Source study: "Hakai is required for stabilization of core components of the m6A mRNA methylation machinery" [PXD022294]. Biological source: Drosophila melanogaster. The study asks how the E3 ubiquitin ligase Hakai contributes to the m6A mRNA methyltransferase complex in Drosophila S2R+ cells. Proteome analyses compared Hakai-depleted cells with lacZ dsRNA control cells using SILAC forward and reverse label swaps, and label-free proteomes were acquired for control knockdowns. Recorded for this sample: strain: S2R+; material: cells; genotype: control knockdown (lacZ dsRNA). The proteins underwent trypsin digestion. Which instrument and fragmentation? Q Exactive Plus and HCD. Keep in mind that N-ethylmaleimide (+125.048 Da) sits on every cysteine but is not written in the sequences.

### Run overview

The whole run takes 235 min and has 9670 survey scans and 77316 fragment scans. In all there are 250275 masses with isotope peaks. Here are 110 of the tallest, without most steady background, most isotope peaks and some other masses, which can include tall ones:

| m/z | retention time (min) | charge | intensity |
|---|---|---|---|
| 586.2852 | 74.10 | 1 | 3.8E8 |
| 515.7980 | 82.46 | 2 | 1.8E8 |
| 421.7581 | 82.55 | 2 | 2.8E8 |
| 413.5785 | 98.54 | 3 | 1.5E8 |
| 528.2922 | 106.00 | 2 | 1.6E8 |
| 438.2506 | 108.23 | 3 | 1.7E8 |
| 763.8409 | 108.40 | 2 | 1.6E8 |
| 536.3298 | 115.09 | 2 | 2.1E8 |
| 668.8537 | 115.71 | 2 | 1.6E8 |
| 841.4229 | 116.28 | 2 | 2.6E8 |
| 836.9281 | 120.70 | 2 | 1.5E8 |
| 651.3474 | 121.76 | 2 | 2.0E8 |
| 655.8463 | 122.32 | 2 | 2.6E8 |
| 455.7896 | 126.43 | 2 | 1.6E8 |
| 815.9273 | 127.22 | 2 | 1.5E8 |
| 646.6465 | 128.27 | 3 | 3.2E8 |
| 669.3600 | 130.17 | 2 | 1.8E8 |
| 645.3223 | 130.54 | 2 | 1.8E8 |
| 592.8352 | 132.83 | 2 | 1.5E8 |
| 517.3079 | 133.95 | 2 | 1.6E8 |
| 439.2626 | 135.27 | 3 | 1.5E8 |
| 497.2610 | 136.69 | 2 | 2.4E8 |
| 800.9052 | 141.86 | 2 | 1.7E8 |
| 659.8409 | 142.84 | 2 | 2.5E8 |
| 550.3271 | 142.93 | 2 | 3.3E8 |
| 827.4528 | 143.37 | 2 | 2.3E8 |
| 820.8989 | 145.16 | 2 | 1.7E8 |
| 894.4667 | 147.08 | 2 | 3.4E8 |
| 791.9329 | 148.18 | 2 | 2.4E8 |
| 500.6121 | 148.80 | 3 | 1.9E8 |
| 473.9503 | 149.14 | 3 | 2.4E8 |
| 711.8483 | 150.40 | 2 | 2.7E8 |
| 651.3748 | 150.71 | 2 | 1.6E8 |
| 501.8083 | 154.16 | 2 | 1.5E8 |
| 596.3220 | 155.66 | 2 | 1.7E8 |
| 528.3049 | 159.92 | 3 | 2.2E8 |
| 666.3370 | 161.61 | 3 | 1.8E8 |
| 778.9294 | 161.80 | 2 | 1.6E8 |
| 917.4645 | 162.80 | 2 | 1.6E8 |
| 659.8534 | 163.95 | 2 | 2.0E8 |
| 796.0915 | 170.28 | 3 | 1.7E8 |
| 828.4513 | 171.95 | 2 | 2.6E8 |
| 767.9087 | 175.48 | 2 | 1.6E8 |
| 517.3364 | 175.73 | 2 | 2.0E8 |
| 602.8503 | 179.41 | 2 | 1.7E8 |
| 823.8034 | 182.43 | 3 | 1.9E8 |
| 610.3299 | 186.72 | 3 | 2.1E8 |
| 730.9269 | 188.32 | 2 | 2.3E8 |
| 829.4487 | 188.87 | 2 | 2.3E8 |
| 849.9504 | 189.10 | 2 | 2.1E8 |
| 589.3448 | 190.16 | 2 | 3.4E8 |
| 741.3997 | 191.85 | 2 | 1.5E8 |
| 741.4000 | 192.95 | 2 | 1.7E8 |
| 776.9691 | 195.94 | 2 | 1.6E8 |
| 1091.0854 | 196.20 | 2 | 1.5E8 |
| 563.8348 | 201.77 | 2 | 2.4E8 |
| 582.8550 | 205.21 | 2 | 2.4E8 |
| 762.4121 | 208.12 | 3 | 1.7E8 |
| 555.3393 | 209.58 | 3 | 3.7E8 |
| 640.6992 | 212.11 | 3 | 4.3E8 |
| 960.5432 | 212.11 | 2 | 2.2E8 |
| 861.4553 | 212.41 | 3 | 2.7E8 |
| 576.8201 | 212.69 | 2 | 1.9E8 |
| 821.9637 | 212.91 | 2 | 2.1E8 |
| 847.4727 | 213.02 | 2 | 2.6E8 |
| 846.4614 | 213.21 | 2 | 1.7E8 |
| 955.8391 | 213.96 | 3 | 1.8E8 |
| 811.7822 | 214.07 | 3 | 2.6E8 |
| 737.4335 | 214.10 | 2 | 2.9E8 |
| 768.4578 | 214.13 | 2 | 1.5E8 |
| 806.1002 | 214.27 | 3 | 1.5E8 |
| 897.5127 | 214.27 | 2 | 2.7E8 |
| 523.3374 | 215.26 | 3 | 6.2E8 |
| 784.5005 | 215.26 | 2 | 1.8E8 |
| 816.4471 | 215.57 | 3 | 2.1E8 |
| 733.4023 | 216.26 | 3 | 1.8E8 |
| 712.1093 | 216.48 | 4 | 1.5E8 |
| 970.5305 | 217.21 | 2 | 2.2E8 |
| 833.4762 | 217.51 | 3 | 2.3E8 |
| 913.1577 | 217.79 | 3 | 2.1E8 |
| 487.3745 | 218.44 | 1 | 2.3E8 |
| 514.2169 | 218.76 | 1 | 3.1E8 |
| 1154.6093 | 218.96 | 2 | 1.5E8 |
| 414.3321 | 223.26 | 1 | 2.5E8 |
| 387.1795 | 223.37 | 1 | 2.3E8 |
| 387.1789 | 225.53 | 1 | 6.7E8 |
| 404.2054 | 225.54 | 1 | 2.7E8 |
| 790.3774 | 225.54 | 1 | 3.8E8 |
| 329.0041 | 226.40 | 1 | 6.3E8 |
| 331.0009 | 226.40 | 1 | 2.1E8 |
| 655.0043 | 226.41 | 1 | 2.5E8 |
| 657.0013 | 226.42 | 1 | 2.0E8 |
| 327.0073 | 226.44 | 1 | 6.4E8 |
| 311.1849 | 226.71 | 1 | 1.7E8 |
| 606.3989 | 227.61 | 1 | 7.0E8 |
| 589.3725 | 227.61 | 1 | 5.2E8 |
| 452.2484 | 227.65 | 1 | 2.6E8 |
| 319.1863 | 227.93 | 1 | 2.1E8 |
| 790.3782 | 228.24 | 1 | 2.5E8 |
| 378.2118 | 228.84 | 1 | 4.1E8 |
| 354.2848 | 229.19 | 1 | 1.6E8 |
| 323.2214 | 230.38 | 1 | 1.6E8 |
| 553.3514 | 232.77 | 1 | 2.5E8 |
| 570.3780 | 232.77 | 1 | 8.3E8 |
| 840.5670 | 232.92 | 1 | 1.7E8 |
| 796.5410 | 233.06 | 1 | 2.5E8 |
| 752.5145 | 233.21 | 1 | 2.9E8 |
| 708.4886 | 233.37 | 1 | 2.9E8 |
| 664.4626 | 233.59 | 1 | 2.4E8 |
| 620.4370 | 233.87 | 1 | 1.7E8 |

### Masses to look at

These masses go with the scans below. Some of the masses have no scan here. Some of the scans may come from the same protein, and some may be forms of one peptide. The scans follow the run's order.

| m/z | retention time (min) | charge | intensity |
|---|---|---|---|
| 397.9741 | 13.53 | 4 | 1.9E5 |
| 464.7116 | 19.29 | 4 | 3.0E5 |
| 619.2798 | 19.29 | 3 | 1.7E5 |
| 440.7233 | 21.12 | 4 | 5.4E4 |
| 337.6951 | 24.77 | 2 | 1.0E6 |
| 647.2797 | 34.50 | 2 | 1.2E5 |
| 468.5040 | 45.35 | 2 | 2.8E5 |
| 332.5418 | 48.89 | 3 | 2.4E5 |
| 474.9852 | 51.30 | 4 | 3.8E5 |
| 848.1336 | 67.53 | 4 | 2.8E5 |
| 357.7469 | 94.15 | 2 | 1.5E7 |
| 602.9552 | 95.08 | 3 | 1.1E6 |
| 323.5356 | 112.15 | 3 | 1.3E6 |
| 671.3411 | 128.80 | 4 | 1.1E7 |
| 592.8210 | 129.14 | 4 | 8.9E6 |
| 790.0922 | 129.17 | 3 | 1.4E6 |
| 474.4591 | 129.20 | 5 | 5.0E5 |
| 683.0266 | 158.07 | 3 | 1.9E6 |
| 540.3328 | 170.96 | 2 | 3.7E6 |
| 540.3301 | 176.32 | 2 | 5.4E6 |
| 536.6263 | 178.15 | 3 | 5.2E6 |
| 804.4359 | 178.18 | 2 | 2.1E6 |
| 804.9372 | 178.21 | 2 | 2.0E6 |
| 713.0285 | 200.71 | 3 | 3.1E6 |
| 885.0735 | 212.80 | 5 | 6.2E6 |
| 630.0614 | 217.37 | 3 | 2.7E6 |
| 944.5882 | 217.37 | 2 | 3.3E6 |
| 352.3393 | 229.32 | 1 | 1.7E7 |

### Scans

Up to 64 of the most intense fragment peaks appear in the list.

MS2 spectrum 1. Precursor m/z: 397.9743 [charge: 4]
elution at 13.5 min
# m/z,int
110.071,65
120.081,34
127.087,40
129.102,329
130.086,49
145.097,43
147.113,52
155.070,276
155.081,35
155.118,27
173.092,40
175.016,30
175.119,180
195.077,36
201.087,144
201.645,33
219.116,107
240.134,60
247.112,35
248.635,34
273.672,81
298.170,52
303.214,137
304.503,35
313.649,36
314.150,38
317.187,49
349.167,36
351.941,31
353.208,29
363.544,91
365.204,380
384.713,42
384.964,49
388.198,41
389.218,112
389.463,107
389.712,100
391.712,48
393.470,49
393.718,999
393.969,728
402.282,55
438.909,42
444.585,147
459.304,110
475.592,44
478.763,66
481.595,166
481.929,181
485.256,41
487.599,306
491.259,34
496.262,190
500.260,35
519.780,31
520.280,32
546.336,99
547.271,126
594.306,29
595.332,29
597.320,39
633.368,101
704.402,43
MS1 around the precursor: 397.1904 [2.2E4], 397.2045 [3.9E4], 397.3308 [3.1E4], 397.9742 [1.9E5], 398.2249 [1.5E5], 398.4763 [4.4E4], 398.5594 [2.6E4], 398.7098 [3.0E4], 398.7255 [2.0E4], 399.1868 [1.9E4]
Candidate peptides: no peptide assigned

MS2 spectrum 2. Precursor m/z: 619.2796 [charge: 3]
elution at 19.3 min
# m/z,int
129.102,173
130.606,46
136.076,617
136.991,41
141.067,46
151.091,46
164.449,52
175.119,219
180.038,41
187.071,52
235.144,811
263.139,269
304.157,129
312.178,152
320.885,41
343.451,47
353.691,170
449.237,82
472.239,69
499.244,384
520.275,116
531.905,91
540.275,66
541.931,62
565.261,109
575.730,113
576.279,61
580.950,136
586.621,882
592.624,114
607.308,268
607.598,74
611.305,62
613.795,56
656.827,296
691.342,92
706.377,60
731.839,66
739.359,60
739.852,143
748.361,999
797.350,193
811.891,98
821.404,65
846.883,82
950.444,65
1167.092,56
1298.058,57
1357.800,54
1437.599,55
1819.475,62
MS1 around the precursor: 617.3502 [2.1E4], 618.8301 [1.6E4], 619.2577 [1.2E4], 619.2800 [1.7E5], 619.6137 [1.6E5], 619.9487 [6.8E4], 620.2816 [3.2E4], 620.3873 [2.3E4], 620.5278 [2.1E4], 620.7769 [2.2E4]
Candidate peptides:
* YVNS(ph)PHKEDVSAHHR | 99%
From: Cyclin-dependent kinase 12 (Cdk12, Q9VP22)
Fragment annotation: Y immonium (136.076); y1 (175.119); a2 (235.144); b2 (263.139); y5++ (304.157); y2 (312.178); y6++ (353.691); y3 (449.237); int(KEDV) (472.239); y4 (520.275); y13+++ (531.905); b9++ (575.730); b10-H3PO4++ (576.279); precursor-H3PO4+++ (586.621); y5 (607.308); y11++ (656.827); y12-H3PO4++ (691.342); y6 (706.377); y13-H3PO4++ (748.361); y13++ (797.350); y7 (821.404); y14++ (846.883); y8 (950.444)

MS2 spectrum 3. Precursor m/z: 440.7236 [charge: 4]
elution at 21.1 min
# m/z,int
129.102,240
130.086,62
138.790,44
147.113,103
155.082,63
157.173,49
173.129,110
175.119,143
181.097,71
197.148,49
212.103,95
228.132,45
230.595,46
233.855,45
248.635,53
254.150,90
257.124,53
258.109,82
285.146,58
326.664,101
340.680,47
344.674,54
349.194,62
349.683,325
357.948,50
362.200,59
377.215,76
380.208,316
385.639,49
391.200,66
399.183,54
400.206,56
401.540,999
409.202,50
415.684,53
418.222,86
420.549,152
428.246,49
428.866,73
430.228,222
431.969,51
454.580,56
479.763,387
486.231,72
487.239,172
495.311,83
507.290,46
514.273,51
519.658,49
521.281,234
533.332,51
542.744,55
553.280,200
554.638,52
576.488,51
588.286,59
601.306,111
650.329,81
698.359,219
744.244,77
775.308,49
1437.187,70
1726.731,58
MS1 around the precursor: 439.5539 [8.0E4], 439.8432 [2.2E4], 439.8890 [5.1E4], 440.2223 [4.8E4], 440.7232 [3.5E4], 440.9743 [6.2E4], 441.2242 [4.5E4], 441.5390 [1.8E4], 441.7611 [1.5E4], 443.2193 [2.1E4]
Candidate peptides:
* HKYGTTVSSTPSHTTR | 99%
From: Cyclin-dependent kinase 12 (Cdk12, Q9VP22)
Fragment annotation: y1 (175.119); y4-H2O++ (248.635); b5-H2O++ (285.146); y6-H2O++ (340.680); b6++ (344.674); y6++ (349.683); y3 (377.215); y7-H2O++ (391.200); y7++ (400.206); y9++ (487.239); y4 (514.273); y5 (601.306); y6 (698.359)

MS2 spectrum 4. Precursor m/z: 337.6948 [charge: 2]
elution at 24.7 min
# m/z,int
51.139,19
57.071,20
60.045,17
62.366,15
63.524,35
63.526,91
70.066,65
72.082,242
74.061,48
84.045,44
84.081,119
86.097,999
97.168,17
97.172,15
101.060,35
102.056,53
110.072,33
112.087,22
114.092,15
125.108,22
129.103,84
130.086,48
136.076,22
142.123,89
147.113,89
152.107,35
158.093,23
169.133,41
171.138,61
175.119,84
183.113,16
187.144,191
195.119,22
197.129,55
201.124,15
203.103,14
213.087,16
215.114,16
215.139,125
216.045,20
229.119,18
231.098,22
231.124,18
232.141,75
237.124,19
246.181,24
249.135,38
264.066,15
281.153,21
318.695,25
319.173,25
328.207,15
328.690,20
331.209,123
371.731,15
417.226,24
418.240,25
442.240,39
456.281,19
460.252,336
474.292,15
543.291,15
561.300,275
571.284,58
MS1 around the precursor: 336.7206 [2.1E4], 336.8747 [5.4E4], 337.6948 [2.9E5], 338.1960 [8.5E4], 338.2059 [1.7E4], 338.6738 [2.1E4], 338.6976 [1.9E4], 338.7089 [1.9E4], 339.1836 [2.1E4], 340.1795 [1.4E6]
Candidate peptides: unassigned

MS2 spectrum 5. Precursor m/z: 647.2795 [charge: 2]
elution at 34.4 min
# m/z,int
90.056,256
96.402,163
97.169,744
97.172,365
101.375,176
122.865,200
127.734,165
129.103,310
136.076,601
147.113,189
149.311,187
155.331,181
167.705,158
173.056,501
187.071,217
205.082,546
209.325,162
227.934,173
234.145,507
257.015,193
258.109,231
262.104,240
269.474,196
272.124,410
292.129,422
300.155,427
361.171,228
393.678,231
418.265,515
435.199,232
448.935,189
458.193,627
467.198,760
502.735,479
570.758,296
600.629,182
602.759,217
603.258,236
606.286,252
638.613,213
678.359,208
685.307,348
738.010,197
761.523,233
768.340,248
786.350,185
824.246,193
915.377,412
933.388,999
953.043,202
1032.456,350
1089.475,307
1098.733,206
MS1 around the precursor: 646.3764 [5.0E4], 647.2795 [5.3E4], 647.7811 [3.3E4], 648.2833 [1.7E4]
Candidate peptides:
* YQQHGATM(ox)VGDA | 99%
From: Cyclin-dependent kinase 12 (Cdk12, Q9VP22)
Fragment annotation: y1 (90.056); Y immonium (136.076); int(GD) (173.056); y2-H2O (187.071); y2 (205.082); y3 (262.104); int(VGD) (272.124); b2 (292.129); y4 (361.171); b7++ (393.678); b8-H2O++ (458.193); b8++ (467.198); b11++ (602.759); b11++ isotope (603.258); b6 (685.307); b7-H2O (768.340); b7 (786.350); b8-H2O (915.377); b8 (933.388); b9 (1032.456); b10 (1089.475)

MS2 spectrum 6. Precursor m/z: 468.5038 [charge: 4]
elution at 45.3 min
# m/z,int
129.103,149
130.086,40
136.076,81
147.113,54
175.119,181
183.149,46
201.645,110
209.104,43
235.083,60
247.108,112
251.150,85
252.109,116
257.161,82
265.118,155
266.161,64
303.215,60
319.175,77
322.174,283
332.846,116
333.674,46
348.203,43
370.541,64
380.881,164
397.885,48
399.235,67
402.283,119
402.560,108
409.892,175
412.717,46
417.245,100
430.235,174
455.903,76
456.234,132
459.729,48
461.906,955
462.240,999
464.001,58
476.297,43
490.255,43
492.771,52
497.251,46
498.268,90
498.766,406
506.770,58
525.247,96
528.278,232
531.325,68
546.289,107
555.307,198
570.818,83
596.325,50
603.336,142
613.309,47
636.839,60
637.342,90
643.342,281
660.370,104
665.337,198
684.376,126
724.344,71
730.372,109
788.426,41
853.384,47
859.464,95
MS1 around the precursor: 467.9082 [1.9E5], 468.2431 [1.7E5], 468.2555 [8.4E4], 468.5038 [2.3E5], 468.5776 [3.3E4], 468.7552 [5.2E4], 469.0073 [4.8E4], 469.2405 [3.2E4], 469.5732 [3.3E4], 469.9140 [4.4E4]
Candidate peptides:
* RLEEHPLHKSPELER with an M+1 precursor | 90%
From: RNA helicase (Mtr4, Q9Y134)
Fragment annotation: y1 (175.119); y5++ (322.174); int(HPL) (348.203); b9+++ (380.881); b3 (399.235); y10+++ (402.560); b10+++ (409.892); y3 (417.245); precursor-NH3++++ (464.001); int(PLHK) (476.297); y8++ (498.268); y8++ isotope (498.766); b8++ (506.770); b4 (528.278); y4 (546.289); b9++ (570.818); y10++ (603.336); a5 (637.342); y5 (643.342); b5 (665.337); y6 (730.372)
Likely also present: EYLHAQEEVKR/3 at m/z 467.91, with y2 (303.215); y3 (402.283); y4 (531.325); y5 (660.370); y6 (788.426); y7 (859.464)

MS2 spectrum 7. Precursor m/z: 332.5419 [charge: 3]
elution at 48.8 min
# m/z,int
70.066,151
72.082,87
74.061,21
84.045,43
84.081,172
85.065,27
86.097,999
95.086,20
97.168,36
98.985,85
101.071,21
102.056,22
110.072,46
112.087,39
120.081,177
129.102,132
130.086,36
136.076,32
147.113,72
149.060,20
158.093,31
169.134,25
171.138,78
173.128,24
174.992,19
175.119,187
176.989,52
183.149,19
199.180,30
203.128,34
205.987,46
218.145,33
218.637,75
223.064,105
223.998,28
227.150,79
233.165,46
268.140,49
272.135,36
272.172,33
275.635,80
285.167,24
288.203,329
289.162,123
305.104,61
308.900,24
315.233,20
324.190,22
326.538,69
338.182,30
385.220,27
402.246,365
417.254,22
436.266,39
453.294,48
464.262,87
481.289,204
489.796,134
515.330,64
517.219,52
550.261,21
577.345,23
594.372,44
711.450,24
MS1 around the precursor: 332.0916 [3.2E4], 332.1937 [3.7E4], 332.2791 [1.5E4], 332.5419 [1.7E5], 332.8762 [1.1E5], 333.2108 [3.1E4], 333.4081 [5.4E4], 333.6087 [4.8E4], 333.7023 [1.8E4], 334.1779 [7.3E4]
Candidate peptides:
* QRPVILNR | 99%
From: Cyclin-dependent kinase 12 (Cdk12, Q9VP22)
Fragment annotation: P immonium (70.066); V immonium (72.082); Q-NH3 immonium (84.045); L/I immonium (86.097); a1 (101.071); R-NH3 immonium (112.087); y1-NH3 (158.093); y1 (175.119); b2-NH3 (268.140); y2-NH3 (272.135); b2 (285.167); y2 (289.162); precursor-H2O+++ (326.538); y3-NH3 (385.220); y3 (402.246); a4 (453.294); b4-NH3 (464.262); b4 (481.289); y4 (515.330); b5-NH3 (577.345); b5 (594.372); y6 (711.450)

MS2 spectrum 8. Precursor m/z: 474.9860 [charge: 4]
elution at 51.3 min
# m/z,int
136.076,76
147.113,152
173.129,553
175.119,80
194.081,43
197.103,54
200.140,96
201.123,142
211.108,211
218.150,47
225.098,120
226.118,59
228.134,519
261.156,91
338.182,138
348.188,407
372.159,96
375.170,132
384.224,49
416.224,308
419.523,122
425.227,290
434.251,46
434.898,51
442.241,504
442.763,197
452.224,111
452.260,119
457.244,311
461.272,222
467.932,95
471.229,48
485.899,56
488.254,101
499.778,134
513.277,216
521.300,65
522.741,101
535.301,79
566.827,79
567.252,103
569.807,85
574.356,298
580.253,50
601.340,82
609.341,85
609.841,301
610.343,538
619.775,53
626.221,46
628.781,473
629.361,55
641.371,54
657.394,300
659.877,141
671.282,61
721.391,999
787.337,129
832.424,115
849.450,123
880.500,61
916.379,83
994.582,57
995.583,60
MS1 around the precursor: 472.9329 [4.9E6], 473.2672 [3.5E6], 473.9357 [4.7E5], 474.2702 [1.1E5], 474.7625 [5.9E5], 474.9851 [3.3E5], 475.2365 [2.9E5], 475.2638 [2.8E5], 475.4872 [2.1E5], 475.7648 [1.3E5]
Candidate peptides:
* GRLDAKPDKEGYDNYR | 99%
From: Cyclin-dependent kinase 12 (Cdk12, Q9VP22)
Fragment annotation: Y immonium (136.076); y1 (175.119); b2-NH3 (197.103); y2 (338.182); y10+++ (419.523); b4 (442.241); y3 (452.224); y12+++ (485.899); b5 (513.277); y8++ (522.741); y4 (567.252); y9++ (580.253); y10-H2O++ (619.775); y10++ (628.781); b6 (641.371); y6 (787.337); y7 (916.379)
Likely also present: VQM(ox)LLSNK/2 at m/z 474.76, with y1 (147.113); b2 (228.134); y2 (261.156); y3 (348.188); b3 (375.170); y4 (461.272); b4 (488.254); y5 (574.356); b5 (601.340); y6 (721.391); y7 (849.450)

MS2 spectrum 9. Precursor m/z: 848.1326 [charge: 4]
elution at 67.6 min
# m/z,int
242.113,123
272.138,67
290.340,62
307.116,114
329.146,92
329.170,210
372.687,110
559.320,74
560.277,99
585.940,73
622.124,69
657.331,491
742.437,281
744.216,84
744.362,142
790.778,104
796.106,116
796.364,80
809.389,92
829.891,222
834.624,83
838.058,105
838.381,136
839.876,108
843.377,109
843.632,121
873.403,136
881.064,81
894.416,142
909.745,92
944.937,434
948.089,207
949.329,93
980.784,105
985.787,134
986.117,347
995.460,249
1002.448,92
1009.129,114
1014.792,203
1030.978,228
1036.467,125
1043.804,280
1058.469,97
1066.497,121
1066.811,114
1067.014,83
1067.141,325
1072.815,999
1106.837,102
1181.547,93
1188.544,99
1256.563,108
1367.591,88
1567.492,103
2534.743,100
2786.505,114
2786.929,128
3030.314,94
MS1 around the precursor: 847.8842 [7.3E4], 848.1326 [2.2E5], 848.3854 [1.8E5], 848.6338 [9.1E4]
Candidate peptides: none found

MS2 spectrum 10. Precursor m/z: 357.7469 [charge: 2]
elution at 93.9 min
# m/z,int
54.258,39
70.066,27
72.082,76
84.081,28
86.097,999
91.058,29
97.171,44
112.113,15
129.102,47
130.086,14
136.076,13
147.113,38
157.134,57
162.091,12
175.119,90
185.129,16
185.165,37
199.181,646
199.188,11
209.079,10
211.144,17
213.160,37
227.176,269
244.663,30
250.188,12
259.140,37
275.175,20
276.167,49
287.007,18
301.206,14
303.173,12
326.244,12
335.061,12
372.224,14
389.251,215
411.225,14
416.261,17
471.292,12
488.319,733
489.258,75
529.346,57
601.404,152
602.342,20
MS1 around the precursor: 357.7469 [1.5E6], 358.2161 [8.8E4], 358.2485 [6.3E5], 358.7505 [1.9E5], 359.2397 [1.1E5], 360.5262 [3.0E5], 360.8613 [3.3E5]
Candidate peptides: no reliable match

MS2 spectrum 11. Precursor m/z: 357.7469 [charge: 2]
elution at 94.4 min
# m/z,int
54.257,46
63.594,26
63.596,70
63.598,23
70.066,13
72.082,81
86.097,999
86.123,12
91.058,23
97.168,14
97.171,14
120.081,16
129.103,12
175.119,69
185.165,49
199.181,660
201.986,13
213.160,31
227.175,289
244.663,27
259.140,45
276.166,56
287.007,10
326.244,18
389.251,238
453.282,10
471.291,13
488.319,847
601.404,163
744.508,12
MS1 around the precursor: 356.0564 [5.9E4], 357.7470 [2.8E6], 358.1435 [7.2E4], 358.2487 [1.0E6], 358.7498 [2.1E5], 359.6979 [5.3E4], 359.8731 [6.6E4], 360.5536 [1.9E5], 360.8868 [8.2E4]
Candidate peptides: unidentified

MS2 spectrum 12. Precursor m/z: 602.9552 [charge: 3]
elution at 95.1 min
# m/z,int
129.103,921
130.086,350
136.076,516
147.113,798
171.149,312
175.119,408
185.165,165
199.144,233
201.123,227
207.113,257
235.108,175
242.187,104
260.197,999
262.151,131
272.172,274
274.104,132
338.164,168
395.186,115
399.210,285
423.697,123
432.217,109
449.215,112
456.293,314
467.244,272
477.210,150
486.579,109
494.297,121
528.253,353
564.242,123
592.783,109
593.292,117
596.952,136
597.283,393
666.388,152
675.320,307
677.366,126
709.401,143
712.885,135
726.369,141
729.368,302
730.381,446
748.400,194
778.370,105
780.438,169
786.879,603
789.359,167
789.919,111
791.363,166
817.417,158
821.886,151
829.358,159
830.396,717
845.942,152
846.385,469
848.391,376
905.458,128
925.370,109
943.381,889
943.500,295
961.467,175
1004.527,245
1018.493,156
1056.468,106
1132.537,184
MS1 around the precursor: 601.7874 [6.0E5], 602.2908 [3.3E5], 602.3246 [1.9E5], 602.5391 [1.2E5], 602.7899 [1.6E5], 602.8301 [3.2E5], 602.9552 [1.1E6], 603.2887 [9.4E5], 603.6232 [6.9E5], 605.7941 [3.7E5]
Candidate peptides:
* FSDGREVGLGNFEHSR | 99%
From: Cyclin-dependent kinase 12 (Cdk12, Q9VP22)
Fragment annotation: y1 (175.119); a2 (207.113); b2 (235.108); y2 (262.151); y5++ (338.164); y6++ (395.186); y3 (399.210); y7++ (423.697); y13+++ (486.579); y4 (528.253); precursor-H2O+++ (596.952); precursor-NH3+++ (597.283); y5 (675.320); y13++ (729.368); y14-NH3++ (778.370); y14++ (786.879); y6 (789.359); b7 (791.363); y15-NH3++ (821.886); y7-NH3 (829.358); y15++ (830.396); y7 (846.385); b8 (848.391); b9 (961.467); b10 (1018.493); b11 (1132.537)
Likely also present: RQPVIDAYIK/2 at m/z 601.85, with y1 (147.113); y2 (260.197); y4 (494.297); b6 (709.401); b7 (780.438); b8 (943.500)

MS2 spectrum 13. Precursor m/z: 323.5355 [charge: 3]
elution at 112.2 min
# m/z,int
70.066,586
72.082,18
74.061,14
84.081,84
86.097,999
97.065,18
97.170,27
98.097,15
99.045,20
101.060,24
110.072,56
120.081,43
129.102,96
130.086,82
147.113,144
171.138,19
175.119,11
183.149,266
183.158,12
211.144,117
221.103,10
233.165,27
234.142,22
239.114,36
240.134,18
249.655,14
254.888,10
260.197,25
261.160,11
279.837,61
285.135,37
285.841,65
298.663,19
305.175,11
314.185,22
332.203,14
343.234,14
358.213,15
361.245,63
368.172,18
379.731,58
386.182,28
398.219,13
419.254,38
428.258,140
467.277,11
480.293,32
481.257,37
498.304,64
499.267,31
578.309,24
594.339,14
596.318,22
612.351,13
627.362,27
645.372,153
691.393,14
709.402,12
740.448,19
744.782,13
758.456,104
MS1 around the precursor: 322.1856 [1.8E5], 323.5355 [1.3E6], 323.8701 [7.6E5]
Candidate peptides:
* LPLFHTLK | 99%
From: Cyclin-dependent kinase 12 (Cdk12, Q9VP22)
Fragment annotation: P immonium (70.066); y1++ (74.061); K-NH3 immonium (84.081); L/I immonium (86.097); H immonium (110.072); F immonium (120.081); y1-H2O (129.102); y1-NH3 (130.086); y1 (147.113); a2 (183.149); b2 (211.144); int(HT-H2O) (221.103); int(LF-CO) (233.165); int(HT) (239.114); y4++ (249.655); y2 (260.197); int(LF) (261.160); int(FH) (285.135); y7+++ (285.841); y5-H2O++ (314.185); y3-H2O (343.234); int(PLF) (358.213); y3 (361.245); int(FHT-H2O) (368.172); y6++ (379.731); int(FHT) (386.182); int(LFH) (398.219); y7-H2O++ (419.254); y7++ (428.258); y4-H2O (480.293); y4 (498.304); int(LFHT) (499.267); int(PLFHT) (596.318); y5-H2O (627.362); y5 (645.372); b6-H2O (691.393); b6 (709.402); y6-H2O (740.448); y6 (758.456)

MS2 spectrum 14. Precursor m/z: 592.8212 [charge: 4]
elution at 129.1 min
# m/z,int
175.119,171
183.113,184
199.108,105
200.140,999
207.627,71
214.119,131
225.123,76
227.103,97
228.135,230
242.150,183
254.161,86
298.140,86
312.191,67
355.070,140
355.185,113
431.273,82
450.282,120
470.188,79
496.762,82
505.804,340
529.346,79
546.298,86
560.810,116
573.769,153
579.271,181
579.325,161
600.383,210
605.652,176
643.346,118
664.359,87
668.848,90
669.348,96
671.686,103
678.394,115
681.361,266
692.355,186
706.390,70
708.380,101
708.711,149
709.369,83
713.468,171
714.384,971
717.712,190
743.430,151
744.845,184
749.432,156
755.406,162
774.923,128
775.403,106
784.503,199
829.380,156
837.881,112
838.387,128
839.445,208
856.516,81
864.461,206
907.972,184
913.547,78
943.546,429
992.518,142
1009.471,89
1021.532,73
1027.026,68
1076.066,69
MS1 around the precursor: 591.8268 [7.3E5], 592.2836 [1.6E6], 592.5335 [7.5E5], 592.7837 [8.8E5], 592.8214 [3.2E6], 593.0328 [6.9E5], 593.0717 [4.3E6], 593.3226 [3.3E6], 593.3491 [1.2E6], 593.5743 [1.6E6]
Candidate peptides:
* NIVNLHEIVTDKQDAVEFRK | 99%
From: Cyclin-dependent kinase 12 (Cdk12, Q9VP22)
Fragment annotation: a2 (200.140); int(VN) (214.119); b2 (228.135); y3 (450.282); y8++ (496.762); y9++ (560.810); y4 (579.325); y15+++ (605.652); y16+++ (643.346); y11++ (668.848); y11++ isotope (669.348); y5 (678.394); y17+++ (681.361); y12-H2O++ (709.369); y18+++ (714.384); y6 (749.432); y13++ (774.923); y14++ (839.445); y7 (864.461); y15++ (907.972); y8 (992.518); y17++ (1021.532)
Likely also present: RPPCIWDNLHANDYDQKR/4 at m/z 592.28, with y1 (175.119); b2 (254.161); y3 (431.273); y4 (546.298); b4 (579.271); b5 (692.355); y8 (1009.471)

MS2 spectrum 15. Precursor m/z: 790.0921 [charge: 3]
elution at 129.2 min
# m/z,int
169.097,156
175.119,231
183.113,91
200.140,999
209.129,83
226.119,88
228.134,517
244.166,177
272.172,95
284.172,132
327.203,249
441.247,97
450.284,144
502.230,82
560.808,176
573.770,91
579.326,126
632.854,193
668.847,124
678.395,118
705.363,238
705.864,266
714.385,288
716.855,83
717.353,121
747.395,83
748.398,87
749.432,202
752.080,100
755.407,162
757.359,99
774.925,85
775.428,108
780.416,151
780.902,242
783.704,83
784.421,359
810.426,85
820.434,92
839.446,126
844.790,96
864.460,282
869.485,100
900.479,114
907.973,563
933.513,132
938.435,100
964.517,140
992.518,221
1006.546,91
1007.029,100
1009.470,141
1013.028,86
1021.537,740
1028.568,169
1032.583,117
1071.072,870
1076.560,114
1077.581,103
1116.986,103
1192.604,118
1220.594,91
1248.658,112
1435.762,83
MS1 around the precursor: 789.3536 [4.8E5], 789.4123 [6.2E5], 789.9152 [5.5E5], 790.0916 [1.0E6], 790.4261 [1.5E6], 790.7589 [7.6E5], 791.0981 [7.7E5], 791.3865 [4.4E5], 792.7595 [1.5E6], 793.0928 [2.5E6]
Same neutral mass as scan 14, at another charge and at about the same time. The peaks in common include scan 14's y8, y9++, y11++, y13++, y14++, y15++, y17++ and y18+++.
Candidate peptides:
* NIVNLHEIVTDKQDAVEFRK | 99%
From: Cyclin-dependent kinase 12 (Cdk12, Q9VP22)
Fragment annotation: a2 (200.140); b2 (228.134); b3 (327.203); b4 (441.247); y3 (450.284); y9++ (560.808); y4 (579.326); y11++ (668.847); y5 (678.395); y18+++ (714.385); y6 (749.432); y19+++ (752.080); y13++ (774.925); y13++ isotope (775.428); precursor-NH3+++ (784.421); b14++ (810.426); b7 (820.434); y14++ (839.446); y7 (864.460); y15++ (907.973); b8 (933.513); y16++ (964.517); y8 (992.518); y17-NH3++ (1013.028); y17++ (1021.537); b9 (1032.583); y18++ (1071.072); b11 (1248.658); y12 (1435.762)

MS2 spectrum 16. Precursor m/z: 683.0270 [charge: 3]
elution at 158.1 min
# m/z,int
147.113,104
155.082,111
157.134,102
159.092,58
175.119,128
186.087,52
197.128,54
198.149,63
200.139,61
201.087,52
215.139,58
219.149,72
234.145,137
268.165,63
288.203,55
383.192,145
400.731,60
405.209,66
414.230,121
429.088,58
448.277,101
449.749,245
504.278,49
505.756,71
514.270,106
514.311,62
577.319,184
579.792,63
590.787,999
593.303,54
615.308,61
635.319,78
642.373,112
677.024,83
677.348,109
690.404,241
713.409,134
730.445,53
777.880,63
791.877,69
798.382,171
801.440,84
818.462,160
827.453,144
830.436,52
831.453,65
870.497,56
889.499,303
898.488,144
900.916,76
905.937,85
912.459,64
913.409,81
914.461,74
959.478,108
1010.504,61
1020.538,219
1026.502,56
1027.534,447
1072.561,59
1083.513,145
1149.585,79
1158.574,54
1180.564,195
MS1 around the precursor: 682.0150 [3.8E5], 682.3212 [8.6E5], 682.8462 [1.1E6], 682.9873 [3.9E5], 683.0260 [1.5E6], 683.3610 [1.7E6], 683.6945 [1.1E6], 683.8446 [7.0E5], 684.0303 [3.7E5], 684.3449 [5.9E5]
Candidate peptides:
* RPLFQANAEMAQLETISK | 99%
From: Cyclin-dependent kinase 12 (Cdk12, Q9VP22)
Fragment annotation: y1 (147.113); b3-H2O++ (175.119); int(AN) (186.087); int(TI-H2O) (197.128); int(AE) (201.087); int(TI) (215.139); y2 (234.145); y7-H2O++ (400.731); b7++ (414.230); y4 (448.277); b8++ (449.749); b9-NH3++ (505.756); b9++ (514.270); b4 (514.311); y5 (577.319); b10++ (579.792); b11++ (615.308); b5 (642.373); precursor-H2O+++ (677.024); precursor-NH3+++ (677.348); y6 (690.404); b6 (713.409); y7-NH3 (801.440); y7 (818.462); b7 (827.453); a8 (870.497); y8 (889.499); b8 (898.488); b9-NH3 (1010.504); y9 (1020.538); b9 (1027.534); y10 (1149.585); b10 (1158.574)

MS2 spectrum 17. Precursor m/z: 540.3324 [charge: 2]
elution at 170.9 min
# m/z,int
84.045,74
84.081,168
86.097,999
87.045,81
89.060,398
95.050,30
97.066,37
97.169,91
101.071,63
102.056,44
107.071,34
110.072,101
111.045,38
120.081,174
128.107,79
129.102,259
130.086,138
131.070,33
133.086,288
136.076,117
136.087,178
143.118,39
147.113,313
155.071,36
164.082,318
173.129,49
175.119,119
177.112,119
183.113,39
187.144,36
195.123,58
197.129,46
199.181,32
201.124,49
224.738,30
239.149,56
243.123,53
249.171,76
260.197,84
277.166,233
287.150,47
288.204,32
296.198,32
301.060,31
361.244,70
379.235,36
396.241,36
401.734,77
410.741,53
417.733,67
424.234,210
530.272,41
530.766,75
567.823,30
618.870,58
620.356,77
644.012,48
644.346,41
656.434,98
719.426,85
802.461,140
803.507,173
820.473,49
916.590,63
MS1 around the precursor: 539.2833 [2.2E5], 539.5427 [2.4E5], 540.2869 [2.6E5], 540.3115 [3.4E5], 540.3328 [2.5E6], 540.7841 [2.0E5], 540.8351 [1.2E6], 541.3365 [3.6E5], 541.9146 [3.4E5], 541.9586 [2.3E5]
Candidate peptides:
* STFKRVTIK | 50%
From: Bent, isoform F (bt, D1YSG0), if the peptide is right
Fragment annotation: K-NH3 immonium (84.081); L/I immonium (86.097); F immonium (120.081); y1-H2O (129.102); y1-NH3 (130.086); y1 (147.113); y2 (260.197); y3 (361.244); b7-H2O++ (401.734); b7++ (410.741); b5 (620.356); b6 (719.426); b7-H2O (802.461); b7 (820.473)

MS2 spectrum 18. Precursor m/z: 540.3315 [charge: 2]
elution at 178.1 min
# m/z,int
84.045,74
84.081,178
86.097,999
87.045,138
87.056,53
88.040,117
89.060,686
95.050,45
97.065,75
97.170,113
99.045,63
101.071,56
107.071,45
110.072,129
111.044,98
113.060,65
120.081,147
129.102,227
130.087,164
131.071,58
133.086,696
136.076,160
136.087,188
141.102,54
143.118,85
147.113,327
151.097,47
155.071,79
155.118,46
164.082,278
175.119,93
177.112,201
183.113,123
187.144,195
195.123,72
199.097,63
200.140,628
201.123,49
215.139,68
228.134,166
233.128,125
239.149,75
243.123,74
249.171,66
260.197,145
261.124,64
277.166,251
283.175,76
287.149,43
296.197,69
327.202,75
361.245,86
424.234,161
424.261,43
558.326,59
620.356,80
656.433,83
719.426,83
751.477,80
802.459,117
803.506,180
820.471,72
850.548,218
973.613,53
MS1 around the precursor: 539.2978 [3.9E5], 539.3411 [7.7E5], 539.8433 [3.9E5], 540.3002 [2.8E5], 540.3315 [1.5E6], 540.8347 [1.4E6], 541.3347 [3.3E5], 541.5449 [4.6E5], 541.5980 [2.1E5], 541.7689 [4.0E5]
Candidate peptides:
* STFKRVTIK | 60%
From: Bent, isoform F (bt, D1YSG0), if the peptide is right
Fragment annotation: K-NH3 immonium (84.081); L/I immonium (86.097); F immonium (120.081); y1-H2O (129.102); y1-NH3 (130.087); y1 (147.113); y2 (260.197); y3 (361.245); b5 (620.356); b6 (719.426); b7-H2O (802.459); b7 (820.471)

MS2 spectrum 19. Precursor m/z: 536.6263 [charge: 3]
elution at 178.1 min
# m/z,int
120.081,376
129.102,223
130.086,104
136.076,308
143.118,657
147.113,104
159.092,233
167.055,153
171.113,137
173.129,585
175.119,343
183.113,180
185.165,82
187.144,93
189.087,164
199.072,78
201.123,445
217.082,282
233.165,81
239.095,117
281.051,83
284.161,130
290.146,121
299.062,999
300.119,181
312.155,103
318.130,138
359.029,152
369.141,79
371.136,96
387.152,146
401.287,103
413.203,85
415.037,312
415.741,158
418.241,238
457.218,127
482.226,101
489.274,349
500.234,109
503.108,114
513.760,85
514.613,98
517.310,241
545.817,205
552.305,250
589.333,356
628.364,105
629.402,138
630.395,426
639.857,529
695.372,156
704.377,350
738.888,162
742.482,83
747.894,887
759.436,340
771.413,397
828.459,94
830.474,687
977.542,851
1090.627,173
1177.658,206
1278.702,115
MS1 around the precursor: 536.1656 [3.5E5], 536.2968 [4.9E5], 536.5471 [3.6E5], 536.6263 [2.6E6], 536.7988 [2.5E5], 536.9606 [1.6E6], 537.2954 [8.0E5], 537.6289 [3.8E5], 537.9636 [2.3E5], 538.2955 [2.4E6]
Candidate peptides:
* ISETSLFAELVKDR | 99%
From: Cyclin-dependent kinase 12 (Cdk12, Q9VP22)
Fragment annotation: F immonium (120.081); a2 (173.129); y1 (175.119); b2-H2O (183.113); int(TS) (189.087); int(SE-H2O) (199.072); b2 (201.123); int(SE) (217.082); y2 (290.146); int(SET-H2O) (300.119); b3-H2O (312.155); int(SET) (318.130); b4-H2O (413.203); y7++ (415.741); y3 (418.241); y8++ (489.274); b5-H2O (500.234); y4 (517.310); y9++ (545.817); y10++ (589.333); y5 (630.395); y11++ (639.857); y12-H2O++ (695.372); y12++ (704.377); y13-H2O++ (738.888); y13++ (747.894); y6 (759.436); y7 (830.474); y8 (977.542); y9 (1090.627); y10 (1177.658); y11 (1278.702)

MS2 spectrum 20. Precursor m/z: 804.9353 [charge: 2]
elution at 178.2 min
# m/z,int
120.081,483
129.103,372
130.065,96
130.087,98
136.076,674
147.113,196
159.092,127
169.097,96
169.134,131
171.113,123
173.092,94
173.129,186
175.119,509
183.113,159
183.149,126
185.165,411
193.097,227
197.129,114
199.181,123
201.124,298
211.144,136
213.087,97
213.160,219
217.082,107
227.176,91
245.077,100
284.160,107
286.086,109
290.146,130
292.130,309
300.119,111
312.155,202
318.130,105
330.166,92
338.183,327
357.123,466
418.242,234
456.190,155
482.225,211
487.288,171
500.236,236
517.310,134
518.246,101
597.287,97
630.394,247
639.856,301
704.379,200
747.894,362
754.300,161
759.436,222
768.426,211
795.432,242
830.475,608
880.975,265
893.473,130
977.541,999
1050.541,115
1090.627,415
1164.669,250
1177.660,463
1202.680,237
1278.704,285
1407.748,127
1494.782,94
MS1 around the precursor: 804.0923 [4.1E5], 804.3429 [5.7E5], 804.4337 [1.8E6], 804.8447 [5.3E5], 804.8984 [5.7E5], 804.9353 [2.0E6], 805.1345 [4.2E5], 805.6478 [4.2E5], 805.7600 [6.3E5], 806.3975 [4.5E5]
Candidate peptides:
* ISETSLFAELVKDR with an M+1 precursor | 99%
From: Cyclin-dependent kinase 12 (Cdk12, Q9VP22)
Fragment annotation: F immonium (120.081); a2 (173.129); y1 (175.119); b2-H2O (183.113); int(LV-CO) (185.165); b2 (201.124); int(LV) (213.160); int(SE) (217.082); y2 (290.146); int(SET-H2O) (300.119); b3-H2O (312.155); int(SET) (318.130); b3 (330.166); y3 (418.242); b5-H2O (500.236); y4 (517.310); b5 (518.246); y5 (630.394); y11++ (639.856); y12++ (704.379); y13++ (747.894); y6 (759.436); precursor-H2O++ (795.432); y7 (830.475); y8 (977.541); y9 (1090.627); y10 (1177.660); y11 (1278.704); y12 (1407.748); y13 (1494.782)

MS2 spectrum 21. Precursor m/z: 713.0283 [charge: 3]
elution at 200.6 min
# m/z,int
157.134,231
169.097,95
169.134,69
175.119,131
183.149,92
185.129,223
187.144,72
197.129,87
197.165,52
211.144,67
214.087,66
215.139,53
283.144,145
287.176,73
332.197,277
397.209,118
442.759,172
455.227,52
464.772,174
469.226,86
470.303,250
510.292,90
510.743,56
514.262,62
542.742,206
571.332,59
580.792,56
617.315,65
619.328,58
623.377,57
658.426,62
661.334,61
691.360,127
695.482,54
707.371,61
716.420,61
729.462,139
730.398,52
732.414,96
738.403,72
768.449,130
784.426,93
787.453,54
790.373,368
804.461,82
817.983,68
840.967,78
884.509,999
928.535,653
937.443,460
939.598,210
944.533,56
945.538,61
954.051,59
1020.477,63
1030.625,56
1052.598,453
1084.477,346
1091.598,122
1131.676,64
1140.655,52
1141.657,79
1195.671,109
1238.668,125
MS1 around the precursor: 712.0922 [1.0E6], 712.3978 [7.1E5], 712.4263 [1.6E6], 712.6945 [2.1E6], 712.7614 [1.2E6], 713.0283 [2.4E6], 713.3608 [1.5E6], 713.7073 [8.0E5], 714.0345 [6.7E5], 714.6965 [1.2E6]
Candidate peptides:
* LREDFEFM(ox)PAPALDLLDK with an M+1 precursor | 90%
From: Cyclin-dependent kinase 12 (Cdk12, Q9VP22)
Fragment annotation: int(AL-CO) (157.134); int(PA) (169.097); int(AL) (185.129); int(PALD) (397.209); y8++ (442.759); b7++ (469.226); int(PALDL) (510.292); b4 (514.262); b8++ (542.742); int(PALDLL) (623.377); b5 (661.334); precursor-CH4SO+++ (691.360); y6 (716.420); y7 (787.453); b6 (790.373); y8 (884.509); b7 (937.443); b8-CH4SO (1020.477); y10 (1052.598); b8 (1084.477)

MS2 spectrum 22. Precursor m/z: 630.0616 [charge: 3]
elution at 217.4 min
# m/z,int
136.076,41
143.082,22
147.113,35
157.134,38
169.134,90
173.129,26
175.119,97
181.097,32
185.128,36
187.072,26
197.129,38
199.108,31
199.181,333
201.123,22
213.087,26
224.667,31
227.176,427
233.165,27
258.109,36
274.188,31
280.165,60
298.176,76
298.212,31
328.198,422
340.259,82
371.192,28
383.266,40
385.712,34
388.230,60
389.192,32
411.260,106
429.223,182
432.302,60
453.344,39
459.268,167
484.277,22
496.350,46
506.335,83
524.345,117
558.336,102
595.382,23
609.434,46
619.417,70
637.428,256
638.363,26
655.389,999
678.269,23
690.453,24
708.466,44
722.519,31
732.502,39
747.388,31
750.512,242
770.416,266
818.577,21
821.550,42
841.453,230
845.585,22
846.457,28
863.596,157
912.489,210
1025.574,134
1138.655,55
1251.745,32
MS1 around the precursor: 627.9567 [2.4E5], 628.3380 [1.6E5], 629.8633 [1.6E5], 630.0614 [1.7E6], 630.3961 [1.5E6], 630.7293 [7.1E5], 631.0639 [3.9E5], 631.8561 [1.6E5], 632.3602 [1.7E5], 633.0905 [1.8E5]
Candidate peptides:
* LLLPTVLLLAADPVANVR | 99%
From: Serine/threonine-protein phosphatase PP2A 65 kDa regulatory subunit (Pp2A-29B, P36179)
Fragment annotation: int(AA) (143.082); int(LA-CO) (157.134); int(PV-CO) (169.134); int(TV-CO) (173.129); y1 (175.119); int(PT-H2O) (181.097); int(LA) (185.128); int(AD) (187.072); int(PV) (197.129); int(PT) (199.108); a2 (199.181); int(TV) (201.123); int(DP) (213.087); b2 (227.176); int(AAD) (258.109); y2 (274.188); int(PTV-H2O) (280.165); int(PTV) (298.176); int(LLA) (298.212); y6++ (328.198); b3 (340.259); int(LAAD) (371.192); y7++ (385.712); y3 (388.230); int(LPTV) (411.260); y4 (459.268); int(PTVLL) (524.345); y5 (558.336); a6 (609.434); b6-H2O (619.417); b6 (637.428); y6-NH3 (638.363); y6 (655.389); a7 (722.519); b7-H2O (732.502); b7 (750.512); y7 (770.416); y8 (841.453); b8-H2O (845.585); b8 (863.596); y9 (912.489); y10 (1025.574); y11 (1138.655); y12 (1251.745)

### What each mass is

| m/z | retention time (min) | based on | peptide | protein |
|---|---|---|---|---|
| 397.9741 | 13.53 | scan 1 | unlabelled | - |
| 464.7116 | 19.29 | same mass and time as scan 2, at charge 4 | YVNS(ph)PHKEDVSAHHR | Cdk12 |
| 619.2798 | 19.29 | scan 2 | YVNS(ph)PHKEDVSAHHR | Cdk12 |
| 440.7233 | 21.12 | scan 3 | HKYGTTVSSTPSHTTR | Cdk12 |
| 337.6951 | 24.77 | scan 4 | unlabelled | - |
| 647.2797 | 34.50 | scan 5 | YQQHGATM(ox)VGDA | Cdk12 |
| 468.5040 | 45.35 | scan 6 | RLEEHPLHKSPELER with an M+1 precursor | Mtr4 |
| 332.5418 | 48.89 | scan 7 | QRPVILNR | Cdk12 |
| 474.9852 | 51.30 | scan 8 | GRLDAKPDKEGYDNYR | Cdk12 |
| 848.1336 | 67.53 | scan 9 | unlabelled | - |
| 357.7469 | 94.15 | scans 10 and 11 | unlabelled | - |
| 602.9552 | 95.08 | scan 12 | FSDGREVGLGNFEHSR | Cdk12 |
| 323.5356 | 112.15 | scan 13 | LPLFHTLK | Cdk12 |
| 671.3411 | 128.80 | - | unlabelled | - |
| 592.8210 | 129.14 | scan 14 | NIVNLHEIVTDKQDAVEFRK | Cdk12 |
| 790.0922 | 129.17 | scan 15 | NIVNLHEIVTDKQDAVEFRK | Cdk12 |
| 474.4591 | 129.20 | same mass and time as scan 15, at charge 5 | NIVNLHEIVTDKQDAVEFRK | Cdk12 |
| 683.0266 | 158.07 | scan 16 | RPLFQANAEMAQLETISK | Cdk12 |
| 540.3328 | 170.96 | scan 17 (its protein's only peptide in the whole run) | STFKRVTIK (uncertain) | Bent, isoform F (D1YSG0), if the peptide is right (rests on one peptide) |
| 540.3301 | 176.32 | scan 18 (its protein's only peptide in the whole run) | STFKRVTIK (uncertain) | Bent, isoform F (D1YSG0), if the peptide is right (rests on one peptide) |
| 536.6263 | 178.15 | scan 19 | ISETSLFAELVKDR | Cdk12 |
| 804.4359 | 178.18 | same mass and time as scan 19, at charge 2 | ISETSLFAELVKDR | Cdk12 |
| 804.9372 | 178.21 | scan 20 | ISETSLFAELVKDR with an M+1 precursor | Cdk12 |
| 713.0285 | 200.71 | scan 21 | LREDFEFM(ox)PAPALDLLDK with an M+1 precursor | Cdk12 |
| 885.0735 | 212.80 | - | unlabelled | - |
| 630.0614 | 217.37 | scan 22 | LLLPTVLLLAADPVANVR | Pp2A-29B |
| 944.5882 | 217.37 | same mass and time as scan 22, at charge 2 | LLLPTVLLLAADPVANVR | Pp2A-29B |
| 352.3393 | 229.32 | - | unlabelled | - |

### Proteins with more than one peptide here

- Scans 2, 3, 5, 7, 8, 12, 13, 14, 15, 16, 19, 20 and 21: 11 peptides of Cyclin-dependent kinase 12 (Cdk12, Q9VP22). These scans cover residues 55-70, 311-325, 373-388, 440-455, 549-562, 779-786, 862-881, 1011-1028, 1044-1051, 1060-1077 and 1146-1157 of its 1157 residues.